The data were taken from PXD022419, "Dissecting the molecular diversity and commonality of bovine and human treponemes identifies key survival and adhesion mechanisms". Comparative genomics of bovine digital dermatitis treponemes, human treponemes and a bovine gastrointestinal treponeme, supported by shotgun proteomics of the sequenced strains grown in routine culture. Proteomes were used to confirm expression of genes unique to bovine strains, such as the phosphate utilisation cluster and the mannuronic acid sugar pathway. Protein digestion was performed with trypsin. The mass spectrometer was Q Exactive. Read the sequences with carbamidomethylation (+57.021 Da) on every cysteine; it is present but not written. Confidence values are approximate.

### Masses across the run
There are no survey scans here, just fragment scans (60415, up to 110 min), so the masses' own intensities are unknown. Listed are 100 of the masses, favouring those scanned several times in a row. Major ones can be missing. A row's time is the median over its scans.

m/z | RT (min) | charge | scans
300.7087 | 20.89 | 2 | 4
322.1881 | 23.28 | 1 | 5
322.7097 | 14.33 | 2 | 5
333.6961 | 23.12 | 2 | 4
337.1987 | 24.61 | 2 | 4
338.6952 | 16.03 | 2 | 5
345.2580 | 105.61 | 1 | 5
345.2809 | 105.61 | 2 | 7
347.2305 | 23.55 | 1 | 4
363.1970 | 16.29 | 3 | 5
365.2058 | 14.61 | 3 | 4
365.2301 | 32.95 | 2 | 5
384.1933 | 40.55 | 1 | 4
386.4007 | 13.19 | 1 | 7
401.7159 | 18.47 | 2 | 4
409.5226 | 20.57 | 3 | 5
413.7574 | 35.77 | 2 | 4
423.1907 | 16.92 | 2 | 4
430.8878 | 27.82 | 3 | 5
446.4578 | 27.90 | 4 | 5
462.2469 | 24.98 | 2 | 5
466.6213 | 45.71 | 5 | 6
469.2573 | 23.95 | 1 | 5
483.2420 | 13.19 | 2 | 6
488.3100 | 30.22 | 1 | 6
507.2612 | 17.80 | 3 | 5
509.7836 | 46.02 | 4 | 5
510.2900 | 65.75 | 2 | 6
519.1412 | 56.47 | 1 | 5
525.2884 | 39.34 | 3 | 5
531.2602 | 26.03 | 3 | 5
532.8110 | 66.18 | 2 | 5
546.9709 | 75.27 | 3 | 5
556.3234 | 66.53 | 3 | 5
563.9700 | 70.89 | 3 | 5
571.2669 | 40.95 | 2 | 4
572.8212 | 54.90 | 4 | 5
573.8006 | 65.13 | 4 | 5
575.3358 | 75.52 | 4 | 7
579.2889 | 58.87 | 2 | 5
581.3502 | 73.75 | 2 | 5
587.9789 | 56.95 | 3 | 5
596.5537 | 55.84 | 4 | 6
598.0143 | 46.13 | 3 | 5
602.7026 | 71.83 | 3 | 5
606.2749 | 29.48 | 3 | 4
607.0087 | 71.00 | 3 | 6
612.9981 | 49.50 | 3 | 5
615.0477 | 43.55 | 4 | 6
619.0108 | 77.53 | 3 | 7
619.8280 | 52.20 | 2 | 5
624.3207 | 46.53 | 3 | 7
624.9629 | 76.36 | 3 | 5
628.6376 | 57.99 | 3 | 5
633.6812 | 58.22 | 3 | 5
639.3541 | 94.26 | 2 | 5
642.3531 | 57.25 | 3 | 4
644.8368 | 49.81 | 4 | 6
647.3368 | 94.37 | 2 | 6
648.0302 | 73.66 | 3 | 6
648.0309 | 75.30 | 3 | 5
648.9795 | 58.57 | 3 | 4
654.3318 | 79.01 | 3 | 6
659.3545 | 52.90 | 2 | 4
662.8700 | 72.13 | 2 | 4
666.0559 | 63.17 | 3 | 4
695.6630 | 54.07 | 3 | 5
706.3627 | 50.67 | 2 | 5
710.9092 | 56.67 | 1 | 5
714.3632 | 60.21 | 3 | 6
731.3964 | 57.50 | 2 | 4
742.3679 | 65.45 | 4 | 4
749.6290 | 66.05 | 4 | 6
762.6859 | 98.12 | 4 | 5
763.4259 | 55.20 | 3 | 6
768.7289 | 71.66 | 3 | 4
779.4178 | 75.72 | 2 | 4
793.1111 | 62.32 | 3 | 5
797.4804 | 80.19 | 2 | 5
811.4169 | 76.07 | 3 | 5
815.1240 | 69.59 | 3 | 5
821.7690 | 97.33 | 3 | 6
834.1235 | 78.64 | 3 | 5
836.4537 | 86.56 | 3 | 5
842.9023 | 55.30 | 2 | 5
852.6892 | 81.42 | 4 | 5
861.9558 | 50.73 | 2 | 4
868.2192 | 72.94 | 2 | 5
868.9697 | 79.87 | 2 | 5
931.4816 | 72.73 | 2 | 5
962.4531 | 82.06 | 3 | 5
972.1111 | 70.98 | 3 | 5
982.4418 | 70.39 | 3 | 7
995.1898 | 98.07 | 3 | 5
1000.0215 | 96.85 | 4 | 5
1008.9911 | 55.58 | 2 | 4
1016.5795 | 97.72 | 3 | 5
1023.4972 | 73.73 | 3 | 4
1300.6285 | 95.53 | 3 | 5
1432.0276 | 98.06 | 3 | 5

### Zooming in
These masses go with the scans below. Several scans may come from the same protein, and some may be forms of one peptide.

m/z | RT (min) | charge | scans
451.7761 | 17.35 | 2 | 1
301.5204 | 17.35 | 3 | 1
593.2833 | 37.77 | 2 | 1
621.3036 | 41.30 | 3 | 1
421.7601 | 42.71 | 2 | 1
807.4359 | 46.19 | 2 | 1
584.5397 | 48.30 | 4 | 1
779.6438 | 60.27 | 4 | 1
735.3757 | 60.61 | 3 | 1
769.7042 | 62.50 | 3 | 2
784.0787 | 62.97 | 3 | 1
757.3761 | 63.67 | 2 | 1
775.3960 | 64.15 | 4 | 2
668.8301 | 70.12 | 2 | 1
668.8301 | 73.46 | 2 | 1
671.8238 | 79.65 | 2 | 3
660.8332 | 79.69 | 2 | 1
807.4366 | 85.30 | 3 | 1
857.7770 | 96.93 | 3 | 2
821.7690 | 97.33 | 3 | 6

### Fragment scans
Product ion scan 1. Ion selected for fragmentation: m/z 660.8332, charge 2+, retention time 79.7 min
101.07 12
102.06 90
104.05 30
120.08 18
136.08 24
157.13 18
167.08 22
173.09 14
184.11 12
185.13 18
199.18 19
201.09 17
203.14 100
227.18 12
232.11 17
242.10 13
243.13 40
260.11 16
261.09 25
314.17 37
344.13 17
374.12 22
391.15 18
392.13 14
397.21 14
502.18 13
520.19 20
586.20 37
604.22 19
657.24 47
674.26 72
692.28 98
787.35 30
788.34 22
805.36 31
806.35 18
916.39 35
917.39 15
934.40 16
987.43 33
Sequences that fit:
  QMMETALEAIIA (secure)
Marked peaks:
* 203.14 = y2 +IA
* 260.11 = b2 +QM
* 391.15 = b3 +M
* 520.19 = b4 +E
* 692.28 = b6 +TA
* 805.36 = b7 +L
* 934.40 = b8 +E
* 185.13 = y2-H2O
* 242.10 = b2-H2O
* 374.12 = b3-NH3
* 502.18 = b4-H2O
* 604.22 = b5-NH3
* 674.26 = b6-H2O
* 787.35 = b7-H2O
* 788.34 = b7-NH3
* 916.39 = b8-H2O
* 987.43 = b9-H2O
* 101.07 = a1
* 232.11 = a2
* 173.09 = internal TA
* 199.18 = internal II-CO
* 201.09 = internal EA
* 227.18 = internal II
* 243.13 = internal LE
* 261.09 = internal ME
* 314.17 = internal ALE
* 392.13 = internal MME
* 102.06 = E immonium
* 104.05 = M immonium

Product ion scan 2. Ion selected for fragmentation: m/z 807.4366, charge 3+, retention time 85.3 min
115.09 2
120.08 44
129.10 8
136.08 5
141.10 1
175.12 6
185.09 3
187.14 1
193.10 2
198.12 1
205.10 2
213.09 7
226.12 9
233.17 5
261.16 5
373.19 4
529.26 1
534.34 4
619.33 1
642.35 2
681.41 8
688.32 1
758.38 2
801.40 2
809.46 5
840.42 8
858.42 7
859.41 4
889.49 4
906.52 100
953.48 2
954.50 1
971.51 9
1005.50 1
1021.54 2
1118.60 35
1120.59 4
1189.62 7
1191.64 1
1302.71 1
Sequences that fit:
  GLKDDIDTIFLAPDPQFFVLR (secure)
Marked peaks:
* 175.12 = y1 +R
* 534.34 = y4 +FVL
* 681.41 = y5 +F
* 809.46 = y6 +Q
* 906.52 = y7 +P
* 1021.54 = y8 +D
* 1118.60 = y9 +P
* 1189.62 = y10 +A
* 529.26 = b5
* 642.35 = b6 +I
* 858.42 = b8 +DT
* 971.51 = b9 +I
* 1302.71 = b12 +FLA
* 889.49 = y7-NH3
* 141.10 = b3-H2O^2
* 840.42 = b8-H2O
* 953.48 = b9-H2O
* 185.09 = internal PD-CO
* 198.12 = internal PQ-CO
* 213.09 = internal PD
* 226.12 = internal PQ
* 233.17 = internal IF-CO
* 261.16 = internal IF
* 373.19 = internal PQF
* 619.33 = internal PQFFV
* 120.08 = F immonium

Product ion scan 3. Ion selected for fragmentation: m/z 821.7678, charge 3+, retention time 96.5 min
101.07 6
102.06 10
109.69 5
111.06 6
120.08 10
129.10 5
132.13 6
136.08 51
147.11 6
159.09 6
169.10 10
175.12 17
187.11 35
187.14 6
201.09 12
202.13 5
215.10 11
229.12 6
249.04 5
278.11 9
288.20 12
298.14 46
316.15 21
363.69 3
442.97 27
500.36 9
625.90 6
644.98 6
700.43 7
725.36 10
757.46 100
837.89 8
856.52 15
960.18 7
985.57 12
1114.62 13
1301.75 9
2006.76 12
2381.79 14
Sequences that fit:
  VSTWDSLIVNYAEEVGAEVLIR (probable)
Marked peaks:
* 175.12 = y1 +R
* 288.20 = y2 +I
* 500.36 = y4 +VL
* 700.43 = y6 +AE
* 757.46 = y7 +G
* 856.52 = y8 +V
* 985.57 = y9 +E
* 1114.62 = y10 +E
* 187.11 = b2 +VS
* 169.10 = b2-H2O
* 201.09 = internal AE
* 229.12 = internal EV
* 278.11 = internal NY
* 298.14 = internal DSL-H2O
* 316.15 = internal DSL
* 102.06 = E immonium
* 136.08 = Y immonium
* 159.09 = W immonium

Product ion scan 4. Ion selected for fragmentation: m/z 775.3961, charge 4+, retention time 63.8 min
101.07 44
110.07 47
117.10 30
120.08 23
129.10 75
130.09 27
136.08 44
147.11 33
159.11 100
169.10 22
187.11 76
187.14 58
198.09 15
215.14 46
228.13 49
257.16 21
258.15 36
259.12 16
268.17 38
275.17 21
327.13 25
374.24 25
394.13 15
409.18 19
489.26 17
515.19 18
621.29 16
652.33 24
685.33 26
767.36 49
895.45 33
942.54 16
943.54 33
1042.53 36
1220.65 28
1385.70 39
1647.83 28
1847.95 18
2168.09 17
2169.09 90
Sequences that fit:
  VSVQGTGMGLPSHSIYVTELFKDYDVQK (probable)
Marked peaks:
* 147.11 = y1 +K
* 275.17 = y2 +Q
* 374.24 = y3 +V
* 652.33 = y5 +YD
* 767.36 = y6 +D
* 895.45 = y7 +K
* 1042.53 = y8 +F
* 1385.70 = y11 +TEL
* 1647.83 = y13 +YV
* 1847.95 = y15 +SI
* 2169.09 = y18 +PSH
* 187.11 = b2 +VS
* 129.10 = y1-H2O
* 130.09 = y1-NH3
* 257.16 = y2-H2O
* 258.15 = y2-NH3
* 169.10 = b2-H2O
* 268.17 = b3-H2O
* 159.11 = a2
* 228.13 = internal VQ
* 394.13 = internal DYD
* 409.18 = internal PSHS
* 685.33 = internal PSHSIY
* 110.07 = H immonium
* 120.08 = F immonium
* 136.08 = Y immonium

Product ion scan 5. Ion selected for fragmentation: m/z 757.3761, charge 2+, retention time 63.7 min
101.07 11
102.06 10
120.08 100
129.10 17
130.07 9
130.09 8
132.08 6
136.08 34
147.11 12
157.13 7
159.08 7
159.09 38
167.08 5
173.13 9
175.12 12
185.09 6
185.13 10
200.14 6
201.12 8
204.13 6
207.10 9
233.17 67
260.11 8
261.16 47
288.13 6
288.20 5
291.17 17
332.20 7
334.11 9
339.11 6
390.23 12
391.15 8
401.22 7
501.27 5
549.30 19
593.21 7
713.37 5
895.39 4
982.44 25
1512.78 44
Sequences that fit:
  LFASISDMMQVSGK (secure)
Marked peaks:
* 147.11 = y1 +K
* 204.13 = y2 +G
* 291.17 = y3 +S
* 390.23 = y4 +V
* 982.44 = y9
* 261.16 = b2 +LF
* 332.20 = b3 +A
* 129.10 = y1-H2O
* 130.09 = y1-NH3
* 501.27 = y5-NH3
* 401.22 = b4-H2O
* 233.17 = a2
* 159.08 = internal AS
* 173.13 = internal SI-CO
* 201.12 = internal SI
* 260.11 = internal MQ
* 334.11 = internal SDM
* 391.15 = internal MMQ
* 101.07 = Q immonium
* 120.08 = F immonium

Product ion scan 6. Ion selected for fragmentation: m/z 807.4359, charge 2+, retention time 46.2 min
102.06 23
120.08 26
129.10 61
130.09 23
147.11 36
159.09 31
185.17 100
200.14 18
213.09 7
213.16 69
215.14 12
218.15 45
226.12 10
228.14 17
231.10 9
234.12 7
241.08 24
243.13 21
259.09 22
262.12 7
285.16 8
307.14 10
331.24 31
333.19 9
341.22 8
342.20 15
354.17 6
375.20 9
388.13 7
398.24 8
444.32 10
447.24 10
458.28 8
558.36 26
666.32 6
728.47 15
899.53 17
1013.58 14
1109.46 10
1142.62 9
Sequences that fit:
  VLEEENGNGINIIAK selected as M+1 (probable)
Marked peaks:
* 147.11 = y1 +K
* 218.15 = y2 +A
* 331.24 = y3 +I
* 444.32 = y4 +I
* 558.36 = y5 +N
* 728.47 = y7 +GI
* 899.53 = y9 +GN
* 1013.58 = y10 +N
* 1142.62 = y11 +E
* 213.16 = b2 +VL
* 342.20 = b3 +E
* 129.10 = y1-H2O
* 130.09 = y1-NH3
* 200.14 = y2-H2O
* 185.17 = a2
* 215.14 = internal LE-CO
* 228.14 = internal IN
* 231.10 = internal EE-CO
* 241.08 = internal EE-H2O
* 243.13 = internal LE
* 259.09 = internal EE
* 285.16 = internal NGI
* 341.22 = internal INI
* 388.13 = internal EEE
* 398.24 = internal GINI
* 102.06 = E immonium

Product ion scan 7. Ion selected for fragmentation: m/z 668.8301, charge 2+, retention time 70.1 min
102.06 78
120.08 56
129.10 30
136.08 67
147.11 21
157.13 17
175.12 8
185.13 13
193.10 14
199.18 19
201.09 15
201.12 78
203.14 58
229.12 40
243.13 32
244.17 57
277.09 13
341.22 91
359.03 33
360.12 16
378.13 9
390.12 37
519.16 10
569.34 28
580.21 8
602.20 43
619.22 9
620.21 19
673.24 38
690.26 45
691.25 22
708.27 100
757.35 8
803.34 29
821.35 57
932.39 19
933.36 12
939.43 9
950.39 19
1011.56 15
Against scan 1, the neutral mass is about 15.99 Da heavier. Shared peaks include that scan's y2. Moved by the same mass: scan 1's b6 to 708.27, b7 to 821.35, b8 to 950.39.
Sequences that fit:
  QMM(+15.99)ETALEAIIA (favoured)
  QM(+15.99)METALEAIIA (outside chance)
These differ only in where the modification sits.
Marked peaks under the best match:
* 203.14 = y2 +IA
* 708.27 = b6
* 821.35 = b7 +L
* 950.39 = b8 +E
* 185.13 = y2-H2O
* 390.12 = b3-NH3
* 519.16 = b4-NH3
* 619.22 = b5-H2O
* 620.21 = b5-NH3
* 690.26 = b6-H2O
* 691.25 = b6-NH3
* 757.35 = b7-CH4SO
* 803.34 = b7-H2O
* 932.39 = b8-H2O
* 933.36 = b8-NH3
* 360.12 = internal M(+15.99)ET-H2O
* 378.13 = internal M(+15.99)ET
* 102.06 = E immonium

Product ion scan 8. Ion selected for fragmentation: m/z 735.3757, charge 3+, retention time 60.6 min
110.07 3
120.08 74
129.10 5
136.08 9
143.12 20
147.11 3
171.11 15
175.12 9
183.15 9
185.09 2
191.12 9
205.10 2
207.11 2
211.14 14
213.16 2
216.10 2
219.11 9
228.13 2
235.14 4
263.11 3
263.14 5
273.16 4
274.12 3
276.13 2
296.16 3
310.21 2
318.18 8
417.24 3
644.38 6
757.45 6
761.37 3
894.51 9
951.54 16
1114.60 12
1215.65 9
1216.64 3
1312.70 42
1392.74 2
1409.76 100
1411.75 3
Sequences that fit:
  AVFAGSFDPPTYGHLNIIER (secure)
Marked peaks:
* 175.12 = y1 +R
* 417.24 = y3 +IE
* 644.38 = y5 +NI
* 757.45 = y6 +L
* 894.51 = y7 +H
* 951.54 = y8 +G
* 1114.60 = y9 +Y
* 1215.65 = y10 +T
* 1312.70 = y11 +P
* 1409.76 = y12 +P
* 171.11 = b2 +AV
* 318.18 = b3 +F
* 1392.74 = y12-NH3
* 143.12 = a2
* 191.12 = internal FA-CO
* 216.10 = internal AGS
* 219.11 = internal FA
* 228.13 = internal LN
* 276.13 = internal FAG
* 296.16 = internal PPT
* 110.07 = H immonium
* 120.08 = F immonium
* 136.08 = Y immonium

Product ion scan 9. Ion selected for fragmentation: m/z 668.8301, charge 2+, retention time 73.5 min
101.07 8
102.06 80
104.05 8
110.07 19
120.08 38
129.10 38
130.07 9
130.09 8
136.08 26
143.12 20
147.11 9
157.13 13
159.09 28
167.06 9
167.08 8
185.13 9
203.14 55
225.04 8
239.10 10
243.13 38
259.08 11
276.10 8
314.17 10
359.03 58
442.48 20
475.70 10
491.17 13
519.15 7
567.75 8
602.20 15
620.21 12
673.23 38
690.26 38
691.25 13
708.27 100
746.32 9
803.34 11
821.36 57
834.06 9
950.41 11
Compared with scan 1, the neutral mass is about 15.99 Da heavier. The peaks in common include scan 1's y2. Moved by the same mass: that scan's b2 to 276.10, b6 to 708.27, b7 to 821.36, b8 to 950.41.
Sequences that fit:
  QM(+15.99)METALEAIIA (probable)
  QMM(+15.99)ETALEAIIA (outside chance)
These differ only in where the modification sits.
Marked peaks under the best match:
* 203.14 = y2 +IA
* 276.10 = b2 +QM(+15.99)
* 708.27 = b6
* 821.36 = b7 +L
* 950.41 = b8 +E
* 185.13 = y2-H2O
* 259.08 = b2-NH3
* 519.15 = b4-NH3
* 620.21 = b5-NH3
* 690.26 = b6-H2O
* 691.25 = b6-NH3
* 803.34 = b7-H2O
* 101.07 = a1
* 314.17 = internal ALE
* 102.06 = E immonium
* 104.05 = M immonium

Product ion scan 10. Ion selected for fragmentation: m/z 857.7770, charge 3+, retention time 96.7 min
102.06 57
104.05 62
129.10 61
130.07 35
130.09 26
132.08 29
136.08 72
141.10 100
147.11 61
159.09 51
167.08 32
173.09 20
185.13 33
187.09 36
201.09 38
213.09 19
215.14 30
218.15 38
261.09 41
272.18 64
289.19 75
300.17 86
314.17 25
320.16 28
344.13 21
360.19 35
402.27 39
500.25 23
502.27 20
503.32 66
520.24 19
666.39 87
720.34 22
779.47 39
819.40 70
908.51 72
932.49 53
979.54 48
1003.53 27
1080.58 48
Sequences that fit:
  LWAEYGVLAVEMETAELYTLAAK (secure)
Marked peaks:
* 147.11 = y1 +K
* 218.15 = y2 +A
* 289.19 = y3 +A
* 402.27 = y4 +L
* 503.32 = y5 +T
* 666.39 = y6 +Y
* 779.47 = y7 +L
* 908.51 = y8 +E
* 979.54 = y9 +A
* 1080.58 = y10 +T
* 300.17 = b2 +LW
* 500.25 = b4 +AE
* 720.34 = b6 +YG
* 819.40 = b7 +V
* 932.49 = b8 +L
* 1003.53 = b9 +A
* 129.10 = y1-H2O
* 130.09 = y1-NH3
* 272.18 = a2
* 173.09 = internal TA
* 185.13 = internal LA
* 201.09 = internal AE
* 215.14 = internal TL
* 261.09 = internal EM
* 314.17 = internal AEL
* 320.16 = internal YGV
* 102.06 = E immonium
* 104.05 = M immonium
* 136.08 = Y immonium
* 159.09 = W immonium

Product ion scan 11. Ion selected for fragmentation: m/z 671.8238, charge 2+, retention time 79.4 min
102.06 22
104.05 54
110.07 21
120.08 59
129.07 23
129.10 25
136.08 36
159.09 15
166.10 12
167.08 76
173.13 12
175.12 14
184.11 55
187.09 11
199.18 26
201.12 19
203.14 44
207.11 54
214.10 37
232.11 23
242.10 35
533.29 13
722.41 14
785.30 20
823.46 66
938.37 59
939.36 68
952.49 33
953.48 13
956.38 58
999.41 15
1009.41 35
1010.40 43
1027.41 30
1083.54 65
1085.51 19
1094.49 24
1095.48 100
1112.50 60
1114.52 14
Sequences that fit:
  QMMETALEAIIA, carrying a sodium ion in place of a proton (+21.982 Da) at an undetermined site (probable)
Marked peaks:
* 203.14 = y2 +IA
* 722.41 = y7
* 823.46 = y8 +T
* 952.49 = y9 +E
* 1083.54 = y10 +M
* 956.38 = b8
* 1027.41 = b9 +A
* 242.10 = b2-H2O
* 938.37 = b8-H2O
* 939.36 = b8-NH3
* 1009.41 = b9-H2O
* 1010.40 = b9-NH3
* 232.11 = a2
* 102.06 = E immonium
* 104.05 = M immonium

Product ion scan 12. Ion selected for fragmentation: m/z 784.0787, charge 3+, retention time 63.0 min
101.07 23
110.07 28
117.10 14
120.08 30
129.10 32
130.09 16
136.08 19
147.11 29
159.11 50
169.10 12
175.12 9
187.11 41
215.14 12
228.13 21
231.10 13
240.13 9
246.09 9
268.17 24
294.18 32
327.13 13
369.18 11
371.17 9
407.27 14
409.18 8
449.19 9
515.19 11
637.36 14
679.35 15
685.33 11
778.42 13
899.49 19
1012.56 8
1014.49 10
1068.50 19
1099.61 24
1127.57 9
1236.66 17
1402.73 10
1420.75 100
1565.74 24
Relative to scan 4, the neutral mass is about 748.34 Da lighter. The peaks in common include that scan's b2 and y1. Shifted by that mass: that scan's y8 to 294.18 (y2 here), y11 to 637.36 (y5 here), y13 to 899.49 (y7 here), y15 to 1099.61 (y9 here), y18 to 1420.75 (y12 here).
Sequences that fit:
  VSVQGTGMGLPSHSIYVTELFK (probable)
Marked peaks:
* 147.11 = y1 +K
* 294.18 = y2 +F
* 407.27 = y3 +L
* 637.36 = y5 +TE
* 899.49 = y7 +YV
* 1099.61 = y9 +SI
* 1236.66 = y10 +H
* 1420.75 = y12 +PS
* 187.11 = b2 +VS
* 129.10 = y1-H2O
* 130.09 = y1-NH3
* 169.10 = b2-H2O
* 268.17 = b3-H2O
* 159.11 = a2
* 228.13 = internal VQ
* 231.10 = internal TE
* 246.09 = internal GMG
* 409.18 = internal PSHS
* 685.33 = internal PSHSIY
* 101.07 = Q immonium
* 110.07 = H immonium
* 120.08 = F immonium
* 136.08 = Y immonium

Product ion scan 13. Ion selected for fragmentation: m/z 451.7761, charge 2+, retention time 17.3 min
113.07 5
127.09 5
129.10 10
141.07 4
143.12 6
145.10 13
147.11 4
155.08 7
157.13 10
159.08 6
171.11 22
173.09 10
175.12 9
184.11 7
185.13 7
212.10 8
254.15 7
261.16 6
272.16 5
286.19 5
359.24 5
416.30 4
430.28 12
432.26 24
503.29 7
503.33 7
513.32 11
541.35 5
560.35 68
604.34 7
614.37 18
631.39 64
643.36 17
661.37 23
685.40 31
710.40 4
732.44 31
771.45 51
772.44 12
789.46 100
Sequences that fit:
  IGTAGSLRK (secure)
Marked peaks:
* 147.11 = y1 +K
* 416.30 = y3 +LR
* 503.33 = y4 +S
* 560.35 = y5 +G
* 631.39 = y6 +A
* 732.44 = y7 +T
* 789.46 = y8 +G
* 171.11 = b2 +IG
* 272.16 = b3 +T
* 129.10 = y1-H2O
* 286.19 = y2-NH3
* 614.37 = y6-NH3
* 771.45 = y8-H2O
* 772.44 = y8-NH3
* 254.15 = b3-H2O
* 143.12 = a2
* 141.07 = internal GT-H2O
* 145.10 = internal TA-CO
* 155.08 = internal TA-H2O
* 159.08 = internal GT
* 173.09 = internal TA

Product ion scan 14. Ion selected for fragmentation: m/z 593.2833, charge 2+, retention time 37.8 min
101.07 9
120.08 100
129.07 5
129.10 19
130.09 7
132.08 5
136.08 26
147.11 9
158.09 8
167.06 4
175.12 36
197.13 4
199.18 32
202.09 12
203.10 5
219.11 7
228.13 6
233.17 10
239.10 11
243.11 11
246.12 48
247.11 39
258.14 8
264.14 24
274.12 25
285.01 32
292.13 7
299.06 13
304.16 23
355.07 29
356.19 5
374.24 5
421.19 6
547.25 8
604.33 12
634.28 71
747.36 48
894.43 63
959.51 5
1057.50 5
Sequences that fit:
  QYFLSNEER (secure)
Marked peaks:
* 175.12 = y1 +R
* 304.16 = y2 +E
* 547.25 = y4 +NE
* 634.28 = y5 +S
* 747.36 = y6 +L
* 894.43 = y7 +F
* 1057.50 = y8 +Y
* 292.13 = b2 +QY
* 158.09 = y1-NH3
* 274.12 = b2-H2O
* 421.19 = b3-H2O
* 101.07 = a1
* 264.14 = a2
* 120.08 = F immonium
* 136.08 = Y immonium

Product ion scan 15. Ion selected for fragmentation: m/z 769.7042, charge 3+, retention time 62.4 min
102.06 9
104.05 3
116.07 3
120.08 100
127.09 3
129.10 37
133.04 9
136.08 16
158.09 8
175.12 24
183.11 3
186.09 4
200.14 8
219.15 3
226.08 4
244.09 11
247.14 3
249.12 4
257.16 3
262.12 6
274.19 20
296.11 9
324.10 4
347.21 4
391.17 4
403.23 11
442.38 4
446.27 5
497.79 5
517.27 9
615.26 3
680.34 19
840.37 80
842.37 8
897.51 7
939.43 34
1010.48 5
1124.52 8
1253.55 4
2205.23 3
Sequences that fit:
  AKFVAENFFENAVCYNEVR (secure)
Marked peaks:
* 175.12 = y1 +R
* 274.19 = y2 +V
* 403.23 = y3 +E
* 517.27 = y4 +N
* 680.34 = y5 +Y
* 840.37 = y6 +C
* 939.43 = y7 +V
* 1010.48 = y8 +A
* 1124.52 = y9 +N
* 1253.55 = y10 +E
* 200.14 = b2 +AK
* 347.21 = b3 +F
* 446.27 = b4 +V
* 158.09 = y1-NH3
* 257.16 = y2-NH3
* 183.11 = b2-NH3
* 186.09 = internal NA
* 219.15 = internal FV-CO
* 226.08 = internal EN-H2O
* 244.09 = internal EN
* 247.14 = internal FV
* 262.12 = internal NF
* 296.11 = internal CY-CO
* 324.10 = internal CY
* 102.06 = E immonium
* 120.08 = F immonium
* 133.04 = C(cam) immonium
* 136.08 = Y immonium

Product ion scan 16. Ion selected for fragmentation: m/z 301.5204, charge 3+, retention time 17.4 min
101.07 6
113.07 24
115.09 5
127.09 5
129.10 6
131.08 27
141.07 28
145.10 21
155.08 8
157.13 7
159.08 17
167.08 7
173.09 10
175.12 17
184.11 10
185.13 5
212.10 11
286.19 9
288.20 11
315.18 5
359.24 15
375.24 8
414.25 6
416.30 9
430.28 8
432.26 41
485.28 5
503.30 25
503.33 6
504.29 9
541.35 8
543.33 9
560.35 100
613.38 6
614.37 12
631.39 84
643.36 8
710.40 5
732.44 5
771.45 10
The same neutral mass as scan 13, at another charge and at about the same time. Shared peaks include scan 13's y3, y4, y5, y6 and y7.
Sequences that fit:
  IGTAGSLRK (secure)
Marked peaks:
* 416.30 = y3 +LRK
* 503.33 = y4 +S
* 560.35 = y5 +G
* 631.39 = y6 +A
* 732.44 = y7 +T
* 129.10 = y1-H2O
* 286.19 = y2-NH3
* 543.33 = y5-NH3
* 613.38 = y6-H2O
* 614.37 = y6-NH3
* 771.45 = y8-H2O
* 131.08 = internal GT-CO
* 141.07 = internal GT-H2O
* 145.10 = internal TA-CO
* 155.08 = internal TA-H2O
* 159.08 = internal GT
* 173.09 = internal TA
* 414.25 = internal GSLR

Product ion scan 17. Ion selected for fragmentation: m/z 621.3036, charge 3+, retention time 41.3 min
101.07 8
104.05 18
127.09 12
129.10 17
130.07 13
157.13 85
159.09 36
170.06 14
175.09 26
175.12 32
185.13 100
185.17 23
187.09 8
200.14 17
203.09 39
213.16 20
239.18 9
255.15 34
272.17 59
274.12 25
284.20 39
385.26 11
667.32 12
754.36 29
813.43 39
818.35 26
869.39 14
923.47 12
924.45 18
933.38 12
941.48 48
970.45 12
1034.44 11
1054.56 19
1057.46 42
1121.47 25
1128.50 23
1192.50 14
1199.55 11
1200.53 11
Sequences that fit:
  ALVLAMAASTDSGM(+15.99)NTHR (probable)
Marked peaks:
* 175.12 = y1 +R
* 818.35 = y7
* 933.38 = y8 +D
* 1034.44 = y9 +T
* 1121.47 = y10 +S
* 1192.50 = y11 +A
* 185.13 = b2 +AL
* 284.20 = b3 +V
* 754.36 = y7-CH4SO
* 869.39 = y8-CH4SO
* 1057.46 = y10-CH4SO
* 1128.50 = y11-CH4SO
* 1199.55 = y12-CH4SO
* 157.13 = a2
* 274.12 = internal AMA
* 104.05 = M immonium

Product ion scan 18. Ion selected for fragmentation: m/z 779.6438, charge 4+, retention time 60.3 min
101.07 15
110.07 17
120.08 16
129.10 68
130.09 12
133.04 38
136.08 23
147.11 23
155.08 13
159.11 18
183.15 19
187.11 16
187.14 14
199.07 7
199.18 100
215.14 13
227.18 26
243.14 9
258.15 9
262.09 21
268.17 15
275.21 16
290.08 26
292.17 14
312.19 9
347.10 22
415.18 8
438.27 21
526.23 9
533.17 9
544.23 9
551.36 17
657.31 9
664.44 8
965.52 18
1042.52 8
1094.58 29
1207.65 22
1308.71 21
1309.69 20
Sequences that fit:
  VSVQGTGM(+15.99)GLPSHSIYVTELFKDYDVQK selected as M+1 (outside chance)
  VSVQGTGMGLPSH(+15.99)SIYVTELFKDYDVQK selected as M+1 (outside chance)
These differ only in where the modification sits.
Marked peaks under the best match:
* 147.11 = y1 +K
* 1042.52 = y8
* 187.11 = b2 +VS
* 129.10 = y1-H2O
* 130.09 = y1-NH3
* 258.15 = y2-NH3
* 268.17 = b3-H2O
* 159.11 = a2
* 101.07 = Q immonium
* 110.07 = H immonium
* 120.08 = F immonium
* 136.08 = Y immonium

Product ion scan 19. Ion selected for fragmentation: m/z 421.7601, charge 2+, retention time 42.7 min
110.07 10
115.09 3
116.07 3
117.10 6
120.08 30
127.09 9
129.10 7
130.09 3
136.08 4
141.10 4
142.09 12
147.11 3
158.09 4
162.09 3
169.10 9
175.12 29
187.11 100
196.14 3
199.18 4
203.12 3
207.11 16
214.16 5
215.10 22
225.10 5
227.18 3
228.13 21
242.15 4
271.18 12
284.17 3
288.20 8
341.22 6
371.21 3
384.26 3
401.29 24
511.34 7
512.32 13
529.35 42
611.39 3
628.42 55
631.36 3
Sequences that fit:
  DVVQIIR (secure)
Marked peaks:
* 175.12 = y1 +R
* 288.20 = y2 +I
* 401.29 = y3 +I
* 529.35 = y4 +Q
* 628.42 = y5 +V
* 215.10 = b2 +DV
* 158.09 = y1-NH3
* 271.18 = y2-NH3
* 384.26 = y3-NH3
* 511.34 = y4-H2O
* 512.32 = y4-NH3
* 611.39 = y5-NH3
* 187.11 = a2
* 199.18 = internal II-CO
* 214.16 = internal QI-CO
* 227.18 = internal II
* 228.13 = internal VQ
* 242.15 = internal QI
* 341.22 = internal VQI

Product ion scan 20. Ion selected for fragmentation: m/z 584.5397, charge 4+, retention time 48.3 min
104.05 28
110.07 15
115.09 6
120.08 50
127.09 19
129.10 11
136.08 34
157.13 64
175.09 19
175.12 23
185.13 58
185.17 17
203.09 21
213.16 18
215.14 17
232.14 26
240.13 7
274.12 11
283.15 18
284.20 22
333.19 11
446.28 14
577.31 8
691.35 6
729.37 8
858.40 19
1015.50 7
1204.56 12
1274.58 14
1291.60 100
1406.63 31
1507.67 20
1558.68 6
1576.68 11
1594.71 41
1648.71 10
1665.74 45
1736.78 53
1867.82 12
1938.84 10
Against scan 17, this peptide measures about 473.24 Da heavier. Shared peaks include that scan's b2, b3 and y1. Moved by the same mass: scan 17's y7 to 1291.60 (y11 here), y8 to 1406.63 (y12 here), y9 to 1507.67 (y13 here), y10 to 1594.71 (y14 here), y11 to 1665.74 (y15 here).
Sequences that fit:
  ALVLAMAASTDSGMNTHRFEGR (secure)
Marked peaks:
* 175.12 = y1 +R
* 232.14 = y2 +G
* 1204.56 = y10
* 1291.60 = y11 +S
* 1406.63 = y12 +D
* 1507.67 = y13 +T
* 1594.71 = y14 +S
* 1665.74 = y15 +A
* 1736.78 = y16 +A
* 1867.82 = y17 +M
* 1938.84 = y18 +A
* 185.13 = b2 +AL
* 284.20 = b3 +V
* 1274.58 = y11-NH3
* 1576.68 = y14-H2O
* 1648.71 = y15-NH3
* 157.13 = a2
* 175.09 = internal AM-CO
* 185.17 = internal LV-CO
* 203.09 = internal AM
* 213.16 = internal LV
* 274.12 = internal AMA
* 104.05 = M immonium
* 110.07 = H immonium
* 120.08 = F immonium

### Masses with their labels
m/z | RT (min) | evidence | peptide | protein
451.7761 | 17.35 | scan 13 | IGTAGSLRK | deoD
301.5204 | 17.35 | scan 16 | IGTAGSLRK | deoD
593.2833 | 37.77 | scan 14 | QYFLSNEER | coaD
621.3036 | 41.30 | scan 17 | ALVLAMAASTDSGM(+15.99)NTHR | deoD
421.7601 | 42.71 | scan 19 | DVVQIIR | PSP1 C-terminal domain protein (A0A0B7H230)
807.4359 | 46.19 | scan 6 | VLEEENGNGINIIAK selected as M+1 | pyk
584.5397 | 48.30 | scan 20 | ALVLAMAASTDSGMNTHRFEGR | deoD
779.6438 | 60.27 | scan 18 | VSVQGTGM(+15.99)GLPSHSIYVTELFKDYDVQK selected as M+1 (only a guess) | deoD, if the peptide is right
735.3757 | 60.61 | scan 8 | AVFAGSFDPPTYGHLNIIER | coaD
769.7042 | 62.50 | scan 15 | AKFVAENFFENAVCYNEVR | deoD
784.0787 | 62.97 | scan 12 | VSVQGTGMGLPSHSIYVTELFK | deoD
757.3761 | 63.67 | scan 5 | LFASISDMMQVSGK | Uncharacterized protein (A0A0B7GX59)
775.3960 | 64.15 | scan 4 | VSVQGTGMGLPSHSIYVTELFKDYDVQK | deoD
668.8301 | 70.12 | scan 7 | QMM(+15.99)ETALEAIIA (site uncertain) | deoD
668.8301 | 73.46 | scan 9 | QM(+15.99)METALEAIIA (site uncertain) | deoD
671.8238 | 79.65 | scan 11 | QMMETALEAIIA, carrying a sodium ion in place of a proton (+21.982 Da) at an undetermined site | deoD
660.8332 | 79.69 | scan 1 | QMMETALEAIIA | deoD
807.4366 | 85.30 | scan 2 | GLKDDIDTIFLAPDPQFFVLR | coaD
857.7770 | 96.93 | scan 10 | LWAEYGVLAVEMETAELYTLAAK | deoD
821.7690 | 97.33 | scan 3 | VSTWDSLIVNYAEEVGAEVLIR | coaD

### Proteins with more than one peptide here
- Scans 1, 4, 7, 9, 10, 11, 12, 13, 15, 16, 17 and 20: 8 peptides of Uridine phosphorylase (deoD, A0A0B7GV64, Treponema phagedenis). These scans cover residues 25-43, 57-84, 88-96, 102-123, 168-190 and 222-233 of its 233 residues. Scan 18 may belong here too.
- Scans 2, 3, 8 and 14: 4 peptides of Phosphopantetheine adenylyltransferase (coaD, A0A0B7GTR9, Treponema phagedenis). These scans cover residues 4-23, 42-50, 66-87 and 107-127 of its 163 residues.